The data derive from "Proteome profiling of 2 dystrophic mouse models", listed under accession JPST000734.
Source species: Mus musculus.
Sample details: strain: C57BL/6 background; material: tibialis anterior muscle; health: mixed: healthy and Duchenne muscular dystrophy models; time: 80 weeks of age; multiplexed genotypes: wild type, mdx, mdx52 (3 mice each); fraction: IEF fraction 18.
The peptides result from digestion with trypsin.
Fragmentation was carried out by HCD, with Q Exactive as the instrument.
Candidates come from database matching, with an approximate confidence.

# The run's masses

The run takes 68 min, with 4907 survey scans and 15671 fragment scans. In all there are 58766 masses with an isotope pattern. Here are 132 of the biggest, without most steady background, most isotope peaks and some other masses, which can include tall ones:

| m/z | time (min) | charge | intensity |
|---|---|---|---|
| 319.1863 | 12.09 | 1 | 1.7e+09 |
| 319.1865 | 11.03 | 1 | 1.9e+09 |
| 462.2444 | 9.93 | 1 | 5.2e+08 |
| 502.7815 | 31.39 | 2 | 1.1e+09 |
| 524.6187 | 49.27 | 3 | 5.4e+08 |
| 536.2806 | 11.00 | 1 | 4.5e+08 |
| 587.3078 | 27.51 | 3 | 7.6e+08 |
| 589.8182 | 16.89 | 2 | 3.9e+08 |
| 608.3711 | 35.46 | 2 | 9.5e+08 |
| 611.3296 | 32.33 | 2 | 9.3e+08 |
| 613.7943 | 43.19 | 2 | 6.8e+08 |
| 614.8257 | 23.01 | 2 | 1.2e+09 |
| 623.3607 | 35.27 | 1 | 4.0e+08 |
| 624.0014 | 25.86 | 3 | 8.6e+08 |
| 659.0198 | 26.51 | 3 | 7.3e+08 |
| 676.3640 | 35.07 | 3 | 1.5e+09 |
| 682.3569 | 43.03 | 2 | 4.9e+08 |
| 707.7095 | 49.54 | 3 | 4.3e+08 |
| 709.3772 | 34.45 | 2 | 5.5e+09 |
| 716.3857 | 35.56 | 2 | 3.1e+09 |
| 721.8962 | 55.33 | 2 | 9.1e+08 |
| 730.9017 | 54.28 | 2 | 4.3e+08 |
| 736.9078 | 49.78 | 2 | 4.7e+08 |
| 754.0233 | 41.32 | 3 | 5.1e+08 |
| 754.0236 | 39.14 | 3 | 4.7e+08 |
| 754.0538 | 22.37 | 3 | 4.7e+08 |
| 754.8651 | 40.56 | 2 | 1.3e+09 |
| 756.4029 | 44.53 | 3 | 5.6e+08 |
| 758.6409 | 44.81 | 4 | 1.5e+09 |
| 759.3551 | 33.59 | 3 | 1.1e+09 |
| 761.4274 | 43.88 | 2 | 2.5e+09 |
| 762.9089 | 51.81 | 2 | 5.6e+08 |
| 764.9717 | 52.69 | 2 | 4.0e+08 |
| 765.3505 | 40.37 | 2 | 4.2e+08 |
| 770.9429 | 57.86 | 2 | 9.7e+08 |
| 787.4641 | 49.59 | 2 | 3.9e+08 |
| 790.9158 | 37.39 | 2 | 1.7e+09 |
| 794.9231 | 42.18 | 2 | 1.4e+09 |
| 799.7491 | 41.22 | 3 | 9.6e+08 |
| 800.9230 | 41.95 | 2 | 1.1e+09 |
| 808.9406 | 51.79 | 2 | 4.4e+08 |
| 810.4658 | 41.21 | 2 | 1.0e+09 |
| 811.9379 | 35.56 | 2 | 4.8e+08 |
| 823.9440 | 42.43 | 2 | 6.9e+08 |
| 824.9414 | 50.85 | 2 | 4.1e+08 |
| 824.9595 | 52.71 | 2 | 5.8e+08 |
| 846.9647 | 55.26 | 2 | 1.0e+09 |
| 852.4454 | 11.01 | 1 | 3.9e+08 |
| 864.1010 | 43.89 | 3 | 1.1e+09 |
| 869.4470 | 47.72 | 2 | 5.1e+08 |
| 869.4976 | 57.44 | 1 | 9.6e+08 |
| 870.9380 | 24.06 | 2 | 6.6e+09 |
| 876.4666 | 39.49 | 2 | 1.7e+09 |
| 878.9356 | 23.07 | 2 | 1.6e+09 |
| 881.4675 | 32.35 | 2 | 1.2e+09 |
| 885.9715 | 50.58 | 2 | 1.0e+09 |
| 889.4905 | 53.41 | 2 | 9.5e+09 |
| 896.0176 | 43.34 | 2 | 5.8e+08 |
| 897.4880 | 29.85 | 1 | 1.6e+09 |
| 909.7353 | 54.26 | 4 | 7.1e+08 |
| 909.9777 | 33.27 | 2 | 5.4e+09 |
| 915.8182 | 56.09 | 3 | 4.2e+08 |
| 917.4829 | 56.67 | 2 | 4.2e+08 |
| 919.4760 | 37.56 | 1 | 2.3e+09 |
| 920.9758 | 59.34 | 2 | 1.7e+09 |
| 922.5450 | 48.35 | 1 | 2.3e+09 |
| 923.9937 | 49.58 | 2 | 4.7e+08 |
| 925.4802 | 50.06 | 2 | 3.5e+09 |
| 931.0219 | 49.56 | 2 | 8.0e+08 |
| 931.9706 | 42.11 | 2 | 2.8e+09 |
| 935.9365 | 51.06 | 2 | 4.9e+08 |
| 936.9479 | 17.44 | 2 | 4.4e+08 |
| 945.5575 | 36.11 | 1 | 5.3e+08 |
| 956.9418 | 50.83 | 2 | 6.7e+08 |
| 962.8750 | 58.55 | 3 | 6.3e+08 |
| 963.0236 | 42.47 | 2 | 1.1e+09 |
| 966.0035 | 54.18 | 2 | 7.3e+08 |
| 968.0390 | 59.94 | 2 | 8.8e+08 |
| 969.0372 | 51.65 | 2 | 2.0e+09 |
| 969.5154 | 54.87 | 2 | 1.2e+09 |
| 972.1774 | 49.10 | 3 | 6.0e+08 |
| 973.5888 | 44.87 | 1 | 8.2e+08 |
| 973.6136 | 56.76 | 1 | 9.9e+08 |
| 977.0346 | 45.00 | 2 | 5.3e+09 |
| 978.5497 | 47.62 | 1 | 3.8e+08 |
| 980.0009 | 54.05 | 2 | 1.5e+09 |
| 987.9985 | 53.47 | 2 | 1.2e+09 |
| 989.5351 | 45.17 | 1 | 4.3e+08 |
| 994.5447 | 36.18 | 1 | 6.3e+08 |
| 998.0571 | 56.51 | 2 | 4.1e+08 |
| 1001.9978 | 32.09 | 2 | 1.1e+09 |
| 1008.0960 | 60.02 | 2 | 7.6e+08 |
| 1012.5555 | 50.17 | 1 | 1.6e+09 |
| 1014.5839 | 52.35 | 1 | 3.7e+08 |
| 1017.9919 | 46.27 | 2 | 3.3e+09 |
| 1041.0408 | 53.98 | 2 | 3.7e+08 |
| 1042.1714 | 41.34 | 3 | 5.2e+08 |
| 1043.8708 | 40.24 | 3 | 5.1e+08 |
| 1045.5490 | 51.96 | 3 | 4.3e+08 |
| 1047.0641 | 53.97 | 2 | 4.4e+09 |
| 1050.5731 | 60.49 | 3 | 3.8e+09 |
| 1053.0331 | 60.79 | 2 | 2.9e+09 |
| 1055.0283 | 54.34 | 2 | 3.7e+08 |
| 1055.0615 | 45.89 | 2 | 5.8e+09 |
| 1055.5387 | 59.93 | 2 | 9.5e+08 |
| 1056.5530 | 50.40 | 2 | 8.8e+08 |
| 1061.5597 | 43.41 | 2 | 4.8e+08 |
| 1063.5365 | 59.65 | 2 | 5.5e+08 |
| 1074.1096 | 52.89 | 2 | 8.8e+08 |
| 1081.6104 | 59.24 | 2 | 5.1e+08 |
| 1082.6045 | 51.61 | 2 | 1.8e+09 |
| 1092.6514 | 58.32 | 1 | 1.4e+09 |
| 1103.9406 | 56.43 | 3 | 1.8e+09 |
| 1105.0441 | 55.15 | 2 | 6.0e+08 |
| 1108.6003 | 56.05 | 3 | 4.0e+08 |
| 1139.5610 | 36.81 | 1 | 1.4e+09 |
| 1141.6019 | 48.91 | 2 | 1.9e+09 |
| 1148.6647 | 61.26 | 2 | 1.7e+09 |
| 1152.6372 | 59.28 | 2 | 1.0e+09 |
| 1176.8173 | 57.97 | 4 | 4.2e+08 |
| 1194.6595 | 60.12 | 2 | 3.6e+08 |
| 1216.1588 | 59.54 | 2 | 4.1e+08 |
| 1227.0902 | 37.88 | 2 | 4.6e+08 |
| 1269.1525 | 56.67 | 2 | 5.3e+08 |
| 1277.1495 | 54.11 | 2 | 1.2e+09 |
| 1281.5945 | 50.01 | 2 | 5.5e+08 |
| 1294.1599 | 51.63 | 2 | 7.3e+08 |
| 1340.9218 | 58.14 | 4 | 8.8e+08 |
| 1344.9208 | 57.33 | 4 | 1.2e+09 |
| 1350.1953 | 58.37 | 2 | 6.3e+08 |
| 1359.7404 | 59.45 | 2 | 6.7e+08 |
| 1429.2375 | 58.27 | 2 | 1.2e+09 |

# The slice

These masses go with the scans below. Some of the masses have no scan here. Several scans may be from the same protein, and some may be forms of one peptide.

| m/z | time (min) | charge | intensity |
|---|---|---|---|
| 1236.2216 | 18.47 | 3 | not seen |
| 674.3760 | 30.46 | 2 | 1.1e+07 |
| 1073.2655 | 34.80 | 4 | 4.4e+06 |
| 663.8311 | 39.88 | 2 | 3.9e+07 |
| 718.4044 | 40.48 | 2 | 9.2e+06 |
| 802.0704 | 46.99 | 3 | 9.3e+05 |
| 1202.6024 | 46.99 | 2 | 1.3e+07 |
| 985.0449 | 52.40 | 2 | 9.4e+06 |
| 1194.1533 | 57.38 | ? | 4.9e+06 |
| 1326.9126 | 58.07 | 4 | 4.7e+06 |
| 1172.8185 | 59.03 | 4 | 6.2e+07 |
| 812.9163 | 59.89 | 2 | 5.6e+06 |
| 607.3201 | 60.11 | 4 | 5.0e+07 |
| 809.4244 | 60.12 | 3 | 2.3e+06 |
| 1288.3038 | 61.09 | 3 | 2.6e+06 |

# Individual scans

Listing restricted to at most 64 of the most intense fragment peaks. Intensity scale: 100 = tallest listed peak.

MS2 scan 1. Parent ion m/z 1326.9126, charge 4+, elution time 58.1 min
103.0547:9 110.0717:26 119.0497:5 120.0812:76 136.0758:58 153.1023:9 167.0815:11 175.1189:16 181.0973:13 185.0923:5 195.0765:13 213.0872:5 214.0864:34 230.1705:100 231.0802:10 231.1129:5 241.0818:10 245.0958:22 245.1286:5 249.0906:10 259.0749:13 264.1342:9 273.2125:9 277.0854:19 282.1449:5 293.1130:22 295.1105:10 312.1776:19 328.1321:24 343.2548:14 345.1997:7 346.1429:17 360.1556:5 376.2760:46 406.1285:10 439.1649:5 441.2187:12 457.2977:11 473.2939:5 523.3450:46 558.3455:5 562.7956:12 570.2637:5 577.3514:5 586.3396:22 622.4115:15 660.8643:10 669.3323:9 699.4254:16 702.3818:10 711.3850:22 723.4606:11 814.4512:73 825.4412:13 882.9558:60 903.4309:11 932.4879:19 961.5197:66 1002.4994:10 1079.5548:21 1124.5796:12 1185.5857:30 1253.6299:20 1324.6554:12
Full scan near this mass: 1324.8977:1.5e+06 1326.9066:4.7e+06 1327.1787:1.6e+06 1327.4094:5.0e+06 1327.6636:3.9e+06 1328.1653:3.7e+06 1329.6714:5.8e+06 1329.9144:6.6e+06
Ranking:
1. (tmt)-LNEIDFYEAFMEEPM(ox)TIPDK(tmt)PNSEEEIVSFVEEHRRSTLR selected as M+3	long shot, 35%
2. (tmt)-LNEIDFYEAFM(ox)EEPMTIPDK(tmt)PNSEEEIVSFVEEHRRSTLR selected as M+3	long shot, 35%
3. (tmt)-LNEIDFYEAFMEEP(ox)MTIPDK(tmt)PNSEEEIVSFVEEHRRSTLR selected as M+3	long shot, 5%
4. (tmt)-LNEIDFYEAFMEEPMTIP(ox)DK(tmt)PNSEEEIVSFVEEHRRSTLR selected as M+3	long shot, 5%
These differ only in where the modification sits.
From: Calsequestrin-1 (Casq1, O09165), if the peptide is right
Peak identities for the leading candidate: 110.0717 is immonium H | 120.0812 is immonium F | 136.0758 is immonium Y | 175.1189 is y1 | 230.1705 is intact tag | 328.1321 is PM(ox)T-H2O internal | 343.2548 is b1 | 346.1429 is PM(ox)T internal | 457.2977 is b2 | 558.3455 is a3 | 586.3396 is b3 | 699.4254 is b4 | 814.4512 is b5 | 961.5197 is b6 | 1124.5796 is b7 | 1253.6299 is b8 | 1324.6554 is b9

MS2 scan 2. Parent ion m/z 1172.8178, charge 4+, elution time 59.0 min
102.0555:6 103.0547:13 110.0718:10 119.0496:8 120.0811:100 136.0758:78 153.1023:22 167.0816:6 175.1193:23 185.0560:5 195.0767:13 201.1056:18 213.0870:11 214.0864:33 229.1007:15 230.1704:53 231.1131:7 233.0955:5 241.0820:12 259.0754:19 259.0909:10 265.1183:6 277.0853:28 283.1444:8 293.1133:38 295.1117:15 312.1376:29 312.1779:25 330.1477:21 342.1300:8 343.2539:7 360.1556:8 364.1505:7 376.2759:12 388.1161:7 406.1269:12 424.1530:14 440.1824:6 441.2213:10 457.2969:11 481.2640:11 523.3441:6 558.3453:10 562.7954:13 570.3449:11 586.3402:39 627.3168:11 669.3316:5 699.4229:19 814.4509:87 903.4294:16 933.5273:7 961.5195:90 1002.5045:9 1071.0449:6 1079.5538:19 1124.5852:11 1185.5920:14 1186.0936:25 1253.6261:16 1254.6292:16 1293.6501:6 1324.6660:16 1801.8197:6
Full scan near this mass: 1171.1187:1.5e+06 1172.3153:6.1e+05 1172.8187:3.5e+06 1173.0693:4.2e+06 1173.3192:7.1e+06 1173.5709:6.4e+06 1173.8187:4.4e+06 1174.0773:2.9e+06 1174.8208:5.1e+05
Ranking:
1. (tmt)-LNEIDFYEAFMEEPM(ox)TIPDK(tmt)PNSEEEIVSFVEEHR	toss-up, 55%
2. (tmt)-LNEIDFYEAFM(ox)EEPMTIPDK(tmt)PNSEEEIVSFVEEHR	toss-up, 45%
These differ only in where the modification sits.
From: Calsequestrin-1 (Casq1, O09165)
Peak identities for the leading candidate: 102.0555 is immonium E | 110.0718 is immonium H | 120.0811 is immonium F | 136.0758 is immonium Y | 175.1193 is y1 | 213.0870 is PD internal | 230.1704 is intact tag | 241.0820 is EE-H2O internal | 259.0909 is EE internal | 265.1183 is YE-CO internal | 293.1133 is YE internal | 312.1779 is y2 | 343.2539 is b1 | 364.1505 is YEA internal | 440.1824 is FYE internal | 441.2213 is y3 | 457.2969 is b2 | 558.3453 is a3 | 570.3449 is PDK(tmt) internal | 586.3402 is b3 | 669.3316 is y5 | 699.4229 is b4 | 814.4509 is b5 | 903.4294 is y7 | 933.5273 is a6 | 961.5195 is b6 | 1002.5045 is y8 | 1071.0449 is y16-NH3²⁺ | 1079.5538 is y16²⁺ | 1124.5852 is b7 | 1185.5920 is y18²⁺ | 1186.0936 is y18²⁺ M+1 | 1253.6261 is b8 | 1254.6292 is b8 M+1 | 1324.6660 is b9

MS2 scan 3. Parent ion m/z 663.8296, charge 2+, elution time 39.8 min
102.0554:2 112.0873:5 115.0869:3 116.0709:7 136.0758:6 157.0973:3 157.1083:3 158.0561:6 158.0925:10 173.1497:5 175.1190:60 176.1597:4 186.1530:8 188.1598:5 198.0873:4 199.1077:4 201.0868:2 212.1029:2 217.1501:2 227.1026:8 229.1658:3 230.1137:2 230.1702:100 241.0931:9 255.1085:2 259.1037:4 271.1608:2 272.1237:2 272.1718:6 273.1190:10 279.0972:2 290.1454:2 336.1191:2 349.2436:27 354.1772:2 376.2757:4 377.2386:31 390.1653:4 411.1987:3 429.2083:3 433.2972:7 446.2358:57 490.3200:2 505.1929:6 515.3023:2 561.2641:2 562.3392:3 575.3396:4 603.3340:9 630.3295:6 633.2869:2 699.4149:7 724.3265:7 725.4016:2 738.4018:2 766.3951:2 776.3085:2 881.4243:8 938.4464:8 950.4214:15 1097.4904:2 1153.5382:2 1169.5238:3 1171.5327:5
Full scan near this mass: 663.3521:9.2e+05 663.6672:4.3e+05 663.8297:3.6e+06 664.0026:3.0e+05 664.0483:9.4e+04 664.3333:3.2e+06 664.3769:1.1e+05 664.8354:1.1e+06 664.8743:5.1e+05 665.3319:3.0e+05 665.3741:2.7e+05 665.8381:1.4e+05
Ranking:
1. (tmt)-FPEYDGVDR	near certain, 99%
From: Calsequestrin-1 (Casq1, O09165)
Peak identities: 102.0554 is immonium E | 112.0873 is immonium R-NH3 | 136.0758 is immonium Y | 157.0973 is GV internal | 157.1083 is y1-H2O | 158.0925 is y1-NH3 | 175.1190 is y1 | 199.1077 is PE-CO internal | 227.1026 is PE internal | 230.1702 is intact tag | 272.1237 is DGV internal | 273.1190 is y2-NH3 | 279.0972 is YD internal | 290.1454 is y2 | 336.1191 is YDG internal | 349.2436 is a1 | 377.2386 is b1 | 390.1653 is PEY internal | 429.2083 is y4-NH3 | 446.2358 is y4 | 505.1929 is PEYD internal | 561.2641 is y5 | 575.3396 is a3 | 603.3340 is b3 | 724.3265 is y6 | 738.4018 is a4 | 766.3951 is b4 | 881.4243 is b5 | 938.4464 is b6 | 950.4214 is y8

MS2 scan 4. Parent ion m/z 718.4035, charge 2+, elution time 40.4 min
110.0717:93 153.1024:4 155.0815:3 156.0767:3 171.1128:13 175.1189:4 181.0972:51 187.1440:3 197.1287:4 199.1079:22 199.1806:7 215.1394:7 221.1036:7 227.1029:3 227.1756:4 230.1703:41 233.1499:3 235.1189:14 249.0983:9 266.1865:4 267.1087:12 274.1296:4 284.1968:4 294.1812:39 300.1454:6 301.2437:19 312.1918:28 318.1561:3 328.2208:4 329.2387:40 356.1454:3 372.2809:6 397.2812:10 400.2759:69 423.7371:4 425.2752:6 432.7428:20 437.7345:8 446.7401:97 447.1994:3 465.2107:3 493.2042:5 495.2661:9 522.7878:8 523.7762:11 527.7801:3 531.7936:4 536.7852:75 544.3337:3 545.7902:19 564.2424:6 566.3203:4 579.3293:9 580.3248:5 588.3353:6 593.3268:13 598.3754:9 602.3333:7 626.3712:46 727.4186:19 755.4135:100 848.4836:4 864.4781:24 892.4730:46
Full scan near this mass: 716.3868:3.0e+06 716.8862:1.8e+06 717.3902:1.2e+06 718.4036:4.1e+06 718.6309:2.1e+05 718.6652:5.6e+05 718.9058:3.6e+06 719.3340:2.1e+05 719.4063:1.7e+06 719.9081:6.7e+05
Ranking:
1. (tmt)-VAPEEHPTLLT	near certain, 99%
From: Actin, alpha skeletal muscle (Acta1, P68134) (or a close relative)
Peak identities: 110.0717 is immonium H | 171.1128 is PT-CO internal | 181.0972 is PT-H2O internal | 199.1079 is PT internal | 199.1806 is LL-CO internal | 215.1394 is y2-H2O | 227.1029 is PE internal | 227.1756 is LL internal | 230.1703 is intact tag | 233.1499 is y2 | 235.1189 is HP internal | 249.0983 is EH-H2O internal | 267.1087 is EH internal | 294.1812 is PTL-H2O internal | 301.2437 is a1 | 312.1918 is PTL internal | 328.2208 is y3-H2O | 329.2387 is b1 | 356.1454 is PEE internal | 372.2809 is a2 | 400.2759 is b2 | 425.2752 is PTLL internal | 437.7345 is b6-H2O²⁺ | 446.7401 is b6²⁺ | 465.2107 is EHPT internal | 493.2042 is PEEH internal | 495.2661 is b7²⁺ | 536.7852 is b8-H2O²⁺ | 544.3337 is y5 | 545.7902 is b8²⁺ | 593.3268 is b9-H2O²⁺ | 598.3754 is a4 | 602.3333 is b9²⁺ | 626.3712 is b4 | 727.4186 is a5 | 755.4135 is b5 | 864.4781 is a6 | 892.4730 is b6

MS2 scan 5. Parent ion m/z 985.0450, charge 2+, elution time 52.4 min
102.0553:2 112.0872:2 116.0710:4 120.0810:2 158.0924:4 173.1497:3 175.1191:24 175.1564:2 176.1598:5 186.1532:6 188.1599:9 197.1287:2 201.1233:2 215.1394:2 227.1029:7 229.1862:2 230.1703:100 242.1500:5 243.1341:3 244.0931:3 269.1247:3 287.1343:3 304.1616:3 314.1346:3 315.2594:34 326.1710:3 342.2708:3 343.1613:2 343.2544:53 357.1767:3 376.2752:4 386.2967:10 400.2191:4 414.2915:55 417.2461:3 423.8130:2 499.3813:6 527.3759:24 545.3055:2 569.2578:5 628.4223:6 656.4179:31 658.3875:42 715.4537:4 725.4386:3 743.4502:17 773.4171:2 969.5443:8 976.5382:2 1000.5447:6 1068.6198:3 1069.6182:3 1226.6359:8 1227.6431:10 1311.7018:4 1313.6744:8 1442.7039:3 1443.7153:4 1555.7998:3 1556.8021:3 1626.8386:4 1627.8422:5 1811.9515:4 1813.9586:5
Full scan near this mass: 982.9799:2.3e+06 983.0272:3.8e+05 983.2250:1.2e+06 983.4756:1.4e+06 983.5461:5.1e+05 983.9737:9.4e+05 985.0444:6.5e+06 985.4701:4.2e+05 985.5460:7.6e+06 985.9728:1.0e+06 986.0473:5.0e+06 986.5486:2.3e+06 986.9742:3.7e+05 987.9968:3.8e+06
Ranking:
1. (tmt)-LALESPEVQDLQLER	near certain, 99%
From: Vacuolar protein sorting-associated protein 37C (Vps37c, Q8R105)
Peak identities: 102.0553 is immonium E | 112.0872 is immonium R-NH3 | 158.0924 is y1-NH3 | 175.1191 is y1 | 215.1394 is LE-CO internal | 227.1029 is PE internal | 230.1703 is intact tag | 242.1500 is LQ internal | 243.1341 is LE internal | 244.0931 is QD internal | 287.1343 is y2-NH3 | 304.1616 is y2 | 314.1346 is ESP internal | 315.2594 is a1 | 326.1710 is PEV internal | 343.1613 is VQD internal | 343.2544 is b1 | 357.1767 is EVQ internal | 386.2967 is a2 | 400.2191 is y3-NH3 | 414.2915 is b2 | 417.2461 is y3 | 499.3813 is a3 | 527.3759 is b3 | 545.3055 is y4 | 569.2578 is PEVQD internal | 628.4223 is a4 | 656.4179 is b4 | 658.3875 is y5 | 715.4537 is a5 | 725.4386 is b5-H2O | 743.4502 is b5 | 773.4171 is y6 | 969.5443 is b7 | 976.5382 is p-NH3²⁺ | 1000.5447 is y8 | 1068.6198 is b8 | 1069.6182 is b8 M+1 | 1226.6359 is y10 | 1227.6431 is y10 M+1 | 1311.7018 is b10 | 1313.6744 is y11 | 1442.7039 is y12 | 1443.7153 is y12 M+1 | 1555.7998 is y13 | 1556.8021 is y13 M+1 | 1626.8386 is y14 | 1627.8422 is y14 M+1

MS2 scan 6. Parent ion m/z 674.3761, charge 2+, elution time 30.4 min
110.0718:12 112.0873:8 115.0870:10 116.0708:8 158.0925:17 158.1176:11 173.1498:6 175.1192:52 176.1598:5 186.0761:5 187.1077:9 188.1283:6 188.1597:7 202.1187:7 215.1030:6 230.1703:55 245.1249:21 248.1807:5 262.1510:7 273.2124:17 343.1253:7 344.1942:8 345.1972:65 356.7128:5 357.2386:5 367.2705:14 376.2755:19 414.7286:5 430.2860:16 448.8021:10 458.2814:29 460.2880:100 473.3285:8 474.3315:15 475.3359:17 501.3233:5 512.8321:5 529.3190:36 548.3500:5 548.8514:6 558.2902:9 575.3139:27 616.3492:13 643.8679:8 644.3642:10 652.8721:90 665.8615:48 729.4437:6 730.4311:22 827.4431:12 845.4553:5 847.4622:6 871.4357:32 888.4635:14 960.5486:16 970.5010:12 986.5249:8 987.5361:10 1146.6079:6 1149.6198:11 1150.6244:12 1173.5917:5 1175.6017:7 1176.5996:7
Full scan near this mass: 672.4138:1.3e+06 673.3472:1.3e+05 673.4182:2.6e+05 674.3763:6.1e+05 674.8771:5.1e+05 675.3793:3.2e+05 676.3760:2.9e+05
Ranking:
1. (tmt)-DLASR(cit)DVVSR	likely, 80%
From: Succinate dehydrogenase [ubiquinone] flavoprotein subunit, mitochondrial (Sdha, Q8K2B3), if the peptide is right
Peak identities: 112.0873 is immonium R-NH3 | 158.0925 is y1-NH3 | 175.1192 is y1 | 187.1077 is VS internal | 215.1030 is DV internal | 230.1703 is intact tag | 245.1249 is y2-NH3 | 262.1510 is y2 | 344.1942 is y3-NH3 | 345.1972 is b1 | 430.2860 is a2 | 458.2814 is b2 | 460.2880 is y4 | 501.3233 is a3 | 529.3190 is b3 | 558.2902 is y5-NH3 | 575.3139 is y5 | 616.3492 is b4 | 665.8615 is p-NH3²⁺ | 871.4357 is b6-NH3 | 888.4635 is b6 | 970.5010 is b7-NH3 | 986.5249 is y9-NH3 | 987.5361 is b7

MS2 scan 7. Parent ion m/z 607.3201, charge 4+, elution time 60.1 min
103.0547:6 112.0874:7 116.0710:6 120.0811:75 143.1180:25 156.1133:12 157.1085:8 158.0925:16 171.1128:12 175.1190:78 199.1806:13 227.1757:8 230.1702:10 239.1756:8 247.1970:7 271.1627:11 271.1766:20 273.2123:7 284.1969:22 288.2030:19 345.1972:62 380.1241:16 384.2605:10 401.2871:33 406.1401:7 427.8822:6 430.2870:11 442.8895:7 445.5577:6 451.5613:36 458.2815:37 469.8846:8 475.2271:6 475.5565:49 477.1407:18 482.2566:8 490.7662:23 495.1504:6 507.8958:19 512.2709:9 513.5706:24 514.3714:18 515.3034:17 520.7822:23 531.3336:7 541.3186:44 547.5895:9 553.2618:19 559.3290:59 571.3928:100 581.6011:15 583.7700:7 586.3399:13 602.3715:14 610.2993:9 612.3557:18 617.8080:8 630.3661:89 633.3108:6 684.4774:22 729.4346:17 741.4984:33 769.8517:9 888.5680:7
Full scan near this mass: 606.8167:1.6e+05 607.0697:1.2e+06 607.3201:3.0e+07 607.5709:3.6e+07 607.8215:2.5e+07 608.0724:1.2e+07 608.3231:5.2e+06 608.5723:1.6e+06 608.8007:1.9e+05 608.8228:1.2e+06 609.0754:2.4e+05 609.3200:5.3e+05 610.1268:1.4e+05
Ranking:
1. (tmt)-DLTAVSNNAGVDNFGLGLLLR, carrying a calcium ion in place of two protons (+37.947 Da) at an undetermined site	very likely, 90%
From: Succinyl-CoA:3-ketoacid coenzyme A transferase 1, mitochondrial (Oxct1, Q9D0K2)
Peak identities: 112.0874 is immonium R-NH3 | 120.0811 is immonium F | 143.1180 is AV-CO internal | 157.1085 is y1-H2O | 158.0925 is y1-NH3 | 171.1128 is AV internal | 175.1190 is y1 | 199.1806 is LL-CO internal | 227.1757 is LL internal | 230.1702 is intact tag | 271.1766 is y2-NH3 | 284.1969 is LGL internal | 288.2030 is y2 | 345.1972 is b1 | 384.2605 is y3-NH3 | 401.2871 is y3 | 430.2870 is a2 | 458.2815 is b2 | 514.3714 is y4 | 531.3336 is a3 | 541.3186 is b3-H2O | 559.3290 is b3 | 571.3928 is y5 | 602.3715 is a4 | 612.3557 is b4-H2O | 630.3661 is b4 | 684.4774 is y6 | 729.4346 is b5 | 741.4984 is y7 | 888.5680 is y8

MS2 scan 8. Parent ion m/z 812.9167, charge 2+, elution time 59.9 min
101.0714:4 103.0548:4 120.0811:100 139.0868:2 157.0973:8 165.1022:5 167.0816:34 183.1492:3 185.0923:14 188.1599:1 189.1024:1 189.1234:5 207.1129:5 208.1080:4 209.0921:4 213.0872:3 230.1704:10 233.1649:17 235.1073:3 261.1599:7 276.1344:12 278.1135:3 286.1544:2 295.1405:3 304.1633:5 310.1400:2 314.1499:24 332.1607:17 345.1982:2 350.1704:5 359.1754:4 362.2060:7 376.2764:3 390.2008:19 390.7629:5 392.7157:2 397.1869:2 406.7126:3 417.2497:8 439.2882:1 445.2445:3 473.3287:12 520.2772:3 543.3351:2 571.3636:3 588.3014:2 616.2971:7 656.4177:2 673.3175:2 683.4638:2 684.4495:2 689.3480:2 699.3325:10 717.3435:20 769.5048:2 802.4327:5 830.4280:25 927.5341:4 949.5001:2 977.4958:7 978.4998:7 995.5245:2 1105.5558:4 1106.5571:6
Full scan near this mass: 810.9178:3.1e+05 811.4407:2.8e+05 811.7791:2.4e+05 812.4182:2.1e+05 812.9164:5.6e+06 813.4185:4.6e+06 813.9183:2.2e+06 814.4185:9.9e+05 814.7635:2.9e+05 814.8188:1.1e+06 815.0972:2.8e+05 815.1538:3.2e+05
Ranking:
1. (tmt)-C(cam)PETLFQPSFIG	near certain, 99%
From: Actin, alpha skeletal muscle (Acta1, P68134) (or a close relative)
Peak identities: 101.0714 is immonium Q | 120.0811 is immonium F | 157.0973 is PS-CO internal | 167.0816 is PS-H2O internal | 185.0923 is PS internal | 189.1234 is y2 | 207.1129 is SF-CO internal | 230.1704 is intact tag | 233.1649 is LF-CO internal | 235.1073 is SF internal | 261.1599 is LF internal | 276.1344 is FQ internal | 314.1499 is PSF-H2O internal | 332.1607 is PSF internal | 362.2060 is a1 | 390.2008 is b1 | 445.2445 is PSFI internal | 520.2772 is y5 | 588.3014 is a3 | 616.2971 is b3 | 689.3480 is a4 | 699.3325 is b4-H2O | 717.3435 is b4 | 802.4327 is a5 | 830.4280 is b5 | 949.5001 is a6 | 977.4958 is b6 | 978.4998 is b6 M+1 | 1105.5558 is b7

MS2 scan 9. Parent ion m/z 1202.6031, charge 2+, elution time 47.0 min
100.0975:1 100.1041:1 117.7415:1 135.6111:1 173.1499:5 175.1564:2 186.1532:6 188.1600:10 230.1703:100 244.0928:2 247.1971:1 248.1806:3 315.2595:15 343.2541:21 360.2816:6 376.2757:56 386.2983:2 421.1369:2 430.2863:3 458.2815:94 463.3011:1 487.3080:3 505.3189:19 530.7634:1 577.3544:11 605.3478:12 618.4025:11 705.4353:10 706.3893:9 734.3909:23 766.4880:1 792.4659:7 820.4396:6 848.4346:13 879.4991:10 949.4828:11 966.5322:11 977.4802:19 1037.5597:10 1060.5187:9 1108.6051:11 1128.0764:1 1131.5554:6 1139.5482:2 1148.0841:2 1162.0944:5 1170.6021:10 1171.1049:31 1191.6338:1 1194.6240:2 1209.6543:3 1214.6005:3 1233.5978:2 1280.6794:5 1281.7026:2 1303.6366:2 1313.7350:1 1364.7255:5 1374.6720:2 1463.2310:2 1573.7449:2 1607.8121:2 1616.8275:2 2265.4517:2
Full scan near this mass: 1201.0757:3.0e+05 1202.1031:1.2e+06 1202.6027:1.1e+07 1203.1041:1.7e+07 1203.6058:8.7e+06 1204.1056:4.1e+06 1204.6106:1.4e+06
Ranking:
1. (tmt)-LDFENEM(ox)ATAASSSSLEK(tmt)	near certain, 99%
From: Actin, alpha skeletal muscle (Acta1, P68134) (or a close relative)
Peak identities: 230.1703 is intact tag | 244.0928 is EN internal | 315.2595 is a1 | 343.2541 is b1 | 376.2757 is y1 | 430.2863 is a2 | 458.2815 is b2 | 487.3080 is y2-H2O | 505.3189 is y2 | 577.3544 is a3 | 605.3478 is b3 | 618.4025 is y3 | 705.4353 is y4 | 734.3909 is b4 | 792.4659 is y5 | 820.4396 is a5 | 848.4346 is b5 | 879.4991 is y6 | 949.4828 is a6 | 966.5322 is y7 | 977.4802 is b6 | 1037.5597 is y8 | 1060.5187 is b7-CH4SO | 1108.6051 is y9 | 1131.5554 is b8-CH4SO | 1170.6021 is p-CH4SO²⁺ | 1191.6338 is y10-H2O | 1209.6543 is y10 | 1280.6794 is y11 | 1303.6366 is b10-CH4SO | 1374.6720 is b11-CH4SO

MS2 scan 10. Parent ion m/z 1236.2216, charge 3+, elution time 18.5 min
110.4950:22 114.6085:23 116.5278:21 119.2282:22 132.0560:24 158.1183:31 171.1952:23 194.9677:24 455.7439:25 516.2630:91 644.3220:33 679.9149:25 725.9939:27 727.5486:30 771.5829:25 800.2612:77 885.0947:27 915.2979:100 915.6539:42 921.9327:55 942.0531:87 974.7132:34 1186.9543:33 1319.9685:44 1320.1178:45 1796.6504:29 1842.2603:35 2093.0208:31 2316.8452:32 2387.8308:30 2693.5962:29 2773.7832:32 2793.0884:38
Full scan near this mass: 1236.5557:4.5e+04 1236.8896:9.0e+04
Ranking: unidentified

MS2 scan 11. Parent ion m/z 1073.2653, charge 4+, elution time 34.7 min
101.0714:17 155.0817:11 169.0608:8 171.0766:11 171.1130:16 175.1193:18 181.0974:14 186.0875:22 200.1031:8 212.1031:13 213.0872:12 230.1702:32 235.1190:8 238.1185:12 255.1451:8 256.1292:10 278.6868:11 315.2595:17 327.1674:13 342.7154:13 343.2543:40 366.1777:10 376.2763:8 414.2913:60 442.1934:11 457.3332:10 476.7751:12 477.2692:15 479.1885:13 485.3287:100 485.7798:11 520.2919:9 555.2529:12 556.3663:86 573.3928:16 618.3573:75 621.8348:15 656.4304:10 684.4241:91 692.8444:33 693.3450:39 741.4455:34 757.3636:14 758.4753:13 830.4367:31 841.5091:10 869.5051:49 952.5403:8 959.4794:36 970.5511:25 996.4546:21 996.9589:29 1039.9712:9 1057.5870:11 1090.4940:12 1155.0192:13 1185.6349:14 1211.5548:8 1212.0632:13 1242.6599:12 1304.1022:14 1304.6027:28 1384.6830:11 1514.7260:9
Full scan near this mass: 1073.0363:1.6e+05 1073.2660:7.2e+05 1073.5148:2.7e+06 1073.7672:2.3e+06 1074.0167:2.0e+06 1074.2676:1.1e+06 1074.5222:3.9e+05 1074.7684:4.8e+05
Ranking:
1. (tmt)-LAAAQGQTSQGPTQDGGALETSPHEDEPRGDEPDVASVSR	near certain, 99%
From: Elongation factor-like GTPase 1 (Efl1, Q8C0D5)
Peak identities: 101.0714 is immonium Q | 155.0817 is GP internal | 171.1130 is VA internal | 175.1193 is y1 | 186.0875 is QG internal | 200.1031 is AQ internal | 213.0872 is PD internal | 230.1702 is intact tag | 235.1190 is PH internal | 238.1185 is GPT-H2O internal | 256.1292 is GPT internal | 315.2595 is a1 | 327.1674 is PTQ internal | 343.2543 is b1 | 414.2913 is b2 | 442.1934 is PTQD internal | 457.3332 is a3 | 479.1885 is PHED internal | 485.3287 is b3 | 555.2529 is PRGDE internal | 556.3663 is b4 | 618.3573 is y6 | 656.4304 is a5 | 684.4241 is b5 | 692.8444 is y13²⁺ | 693.3450 is y13²⁺ M+1 | 741.4455 is b6 | 757.3636 is y14²⁺ | 830.4367 is y8 | 841.5091 is a7 | 869.5051 is b7 | 952.5403 is b8-H2O | 959.4794 is y9 | 970.5511 is b8 | 996.4546 is y18²⁺ | 996.9589 is y18²⁺ M+1 | 1039.9712 is y19²⁺ | 1057.5870 is b9 | 1090.4940 is y20²⁺ | 1155.0192 is y21²⁺ | 1185.6349 is b10 | 1211.5548 is y22²⁺ | 1212.0632 is y22²⁺ M+1 | 1242.6599 is b11 | 1304.1022 is y25²⁺ | 1304.6027 is y25²⁺ M+1 | 1384.6830 is y13

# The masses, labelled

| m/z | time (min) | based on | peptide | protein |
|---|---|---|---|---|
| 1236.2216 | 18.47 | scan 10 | not assigned | - |
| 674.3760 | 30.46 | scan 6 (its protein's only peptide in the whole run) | (tmt)-DLASR(cit)DVVSR (uncertain) | Sdha, if the peptide is right (rests on one peptide) |
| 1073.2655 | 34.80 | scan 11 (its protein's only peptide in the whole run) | (tmt)-LAAAQGQTSQGPTQDGGALETSPHEDEPRGDEPDVASVSR | Efl1 (rests on one peptide) |
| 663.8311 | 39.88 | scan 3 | (tmt)-FPEYDGVDR | Casq1 |
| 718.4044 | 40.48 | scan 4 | (tmt)-VAPEEHPTLLT | Acta1 (or a close relative) |
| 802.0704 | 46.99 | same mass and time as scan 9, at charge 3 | (tmt)-LDFENEM(ox)ATAASSSSLEK(tmt) | Acta1 (or a close relative) |
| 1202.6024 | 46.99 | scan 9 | (tmt)-LDFENEM(ox)ATAASSSSLEK(tmt) | Acta1 (or a close relative) |
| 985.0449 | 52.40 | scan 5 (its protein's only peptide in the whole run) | (tmt)-LALESPEVQDLQLER | Vps37c (rests on one peptide) |
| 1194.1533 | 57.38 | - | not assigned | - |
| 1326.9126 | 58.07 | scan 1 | (tmt)-LNEIDFYEAFMEEPM(ox)TIPDK(tmt)PNSEEEIVSFVEEHRRSTLR selected as M+3 (only a guess) | Casq1, if the peptide is right |
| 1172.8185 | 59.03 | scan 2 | (tmt)-LNEIDFYEAFMEEPM(ox)TIPDK(tmt)PNSEEEIVSFVEEHR (site uncertain) | Casq1 |
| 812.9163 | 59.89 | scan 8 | (tmt)-C(cam)PETLFQPSFIG | Acta1 (or a close relative) |
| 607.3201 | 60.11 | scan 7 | (tmt)-DLTAVSNNAGVDNFGLGLLLR, carrying a calcium ion in place of two protons (+37.947 Da) at an undetermined site | Oxct1 |
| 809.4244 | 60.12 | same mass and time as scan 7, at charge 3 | (tmt)-DLTAVSNNAGVDNFGLGLLLR plus a calcium ion in place of two protons (+37.947 Da), site not determined | Oxct1 |
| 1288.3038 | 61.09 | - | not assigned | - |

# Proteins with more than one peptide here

- Scans 2 and 3: 2 peptides of Calsequestrin-1 (Casq1, O09165). These scans cover residues 40-48 and 226-260 of its 405 residues. Scan 1 may belong here too.
- Scans 4, 8 and 9: 3 peptides of Actin, alpha skeletal muscle (Acta1, P68134). These scans cover residues 98-108, 223-240 and 259-270 of its 377 residues. Each could also come from a close relative.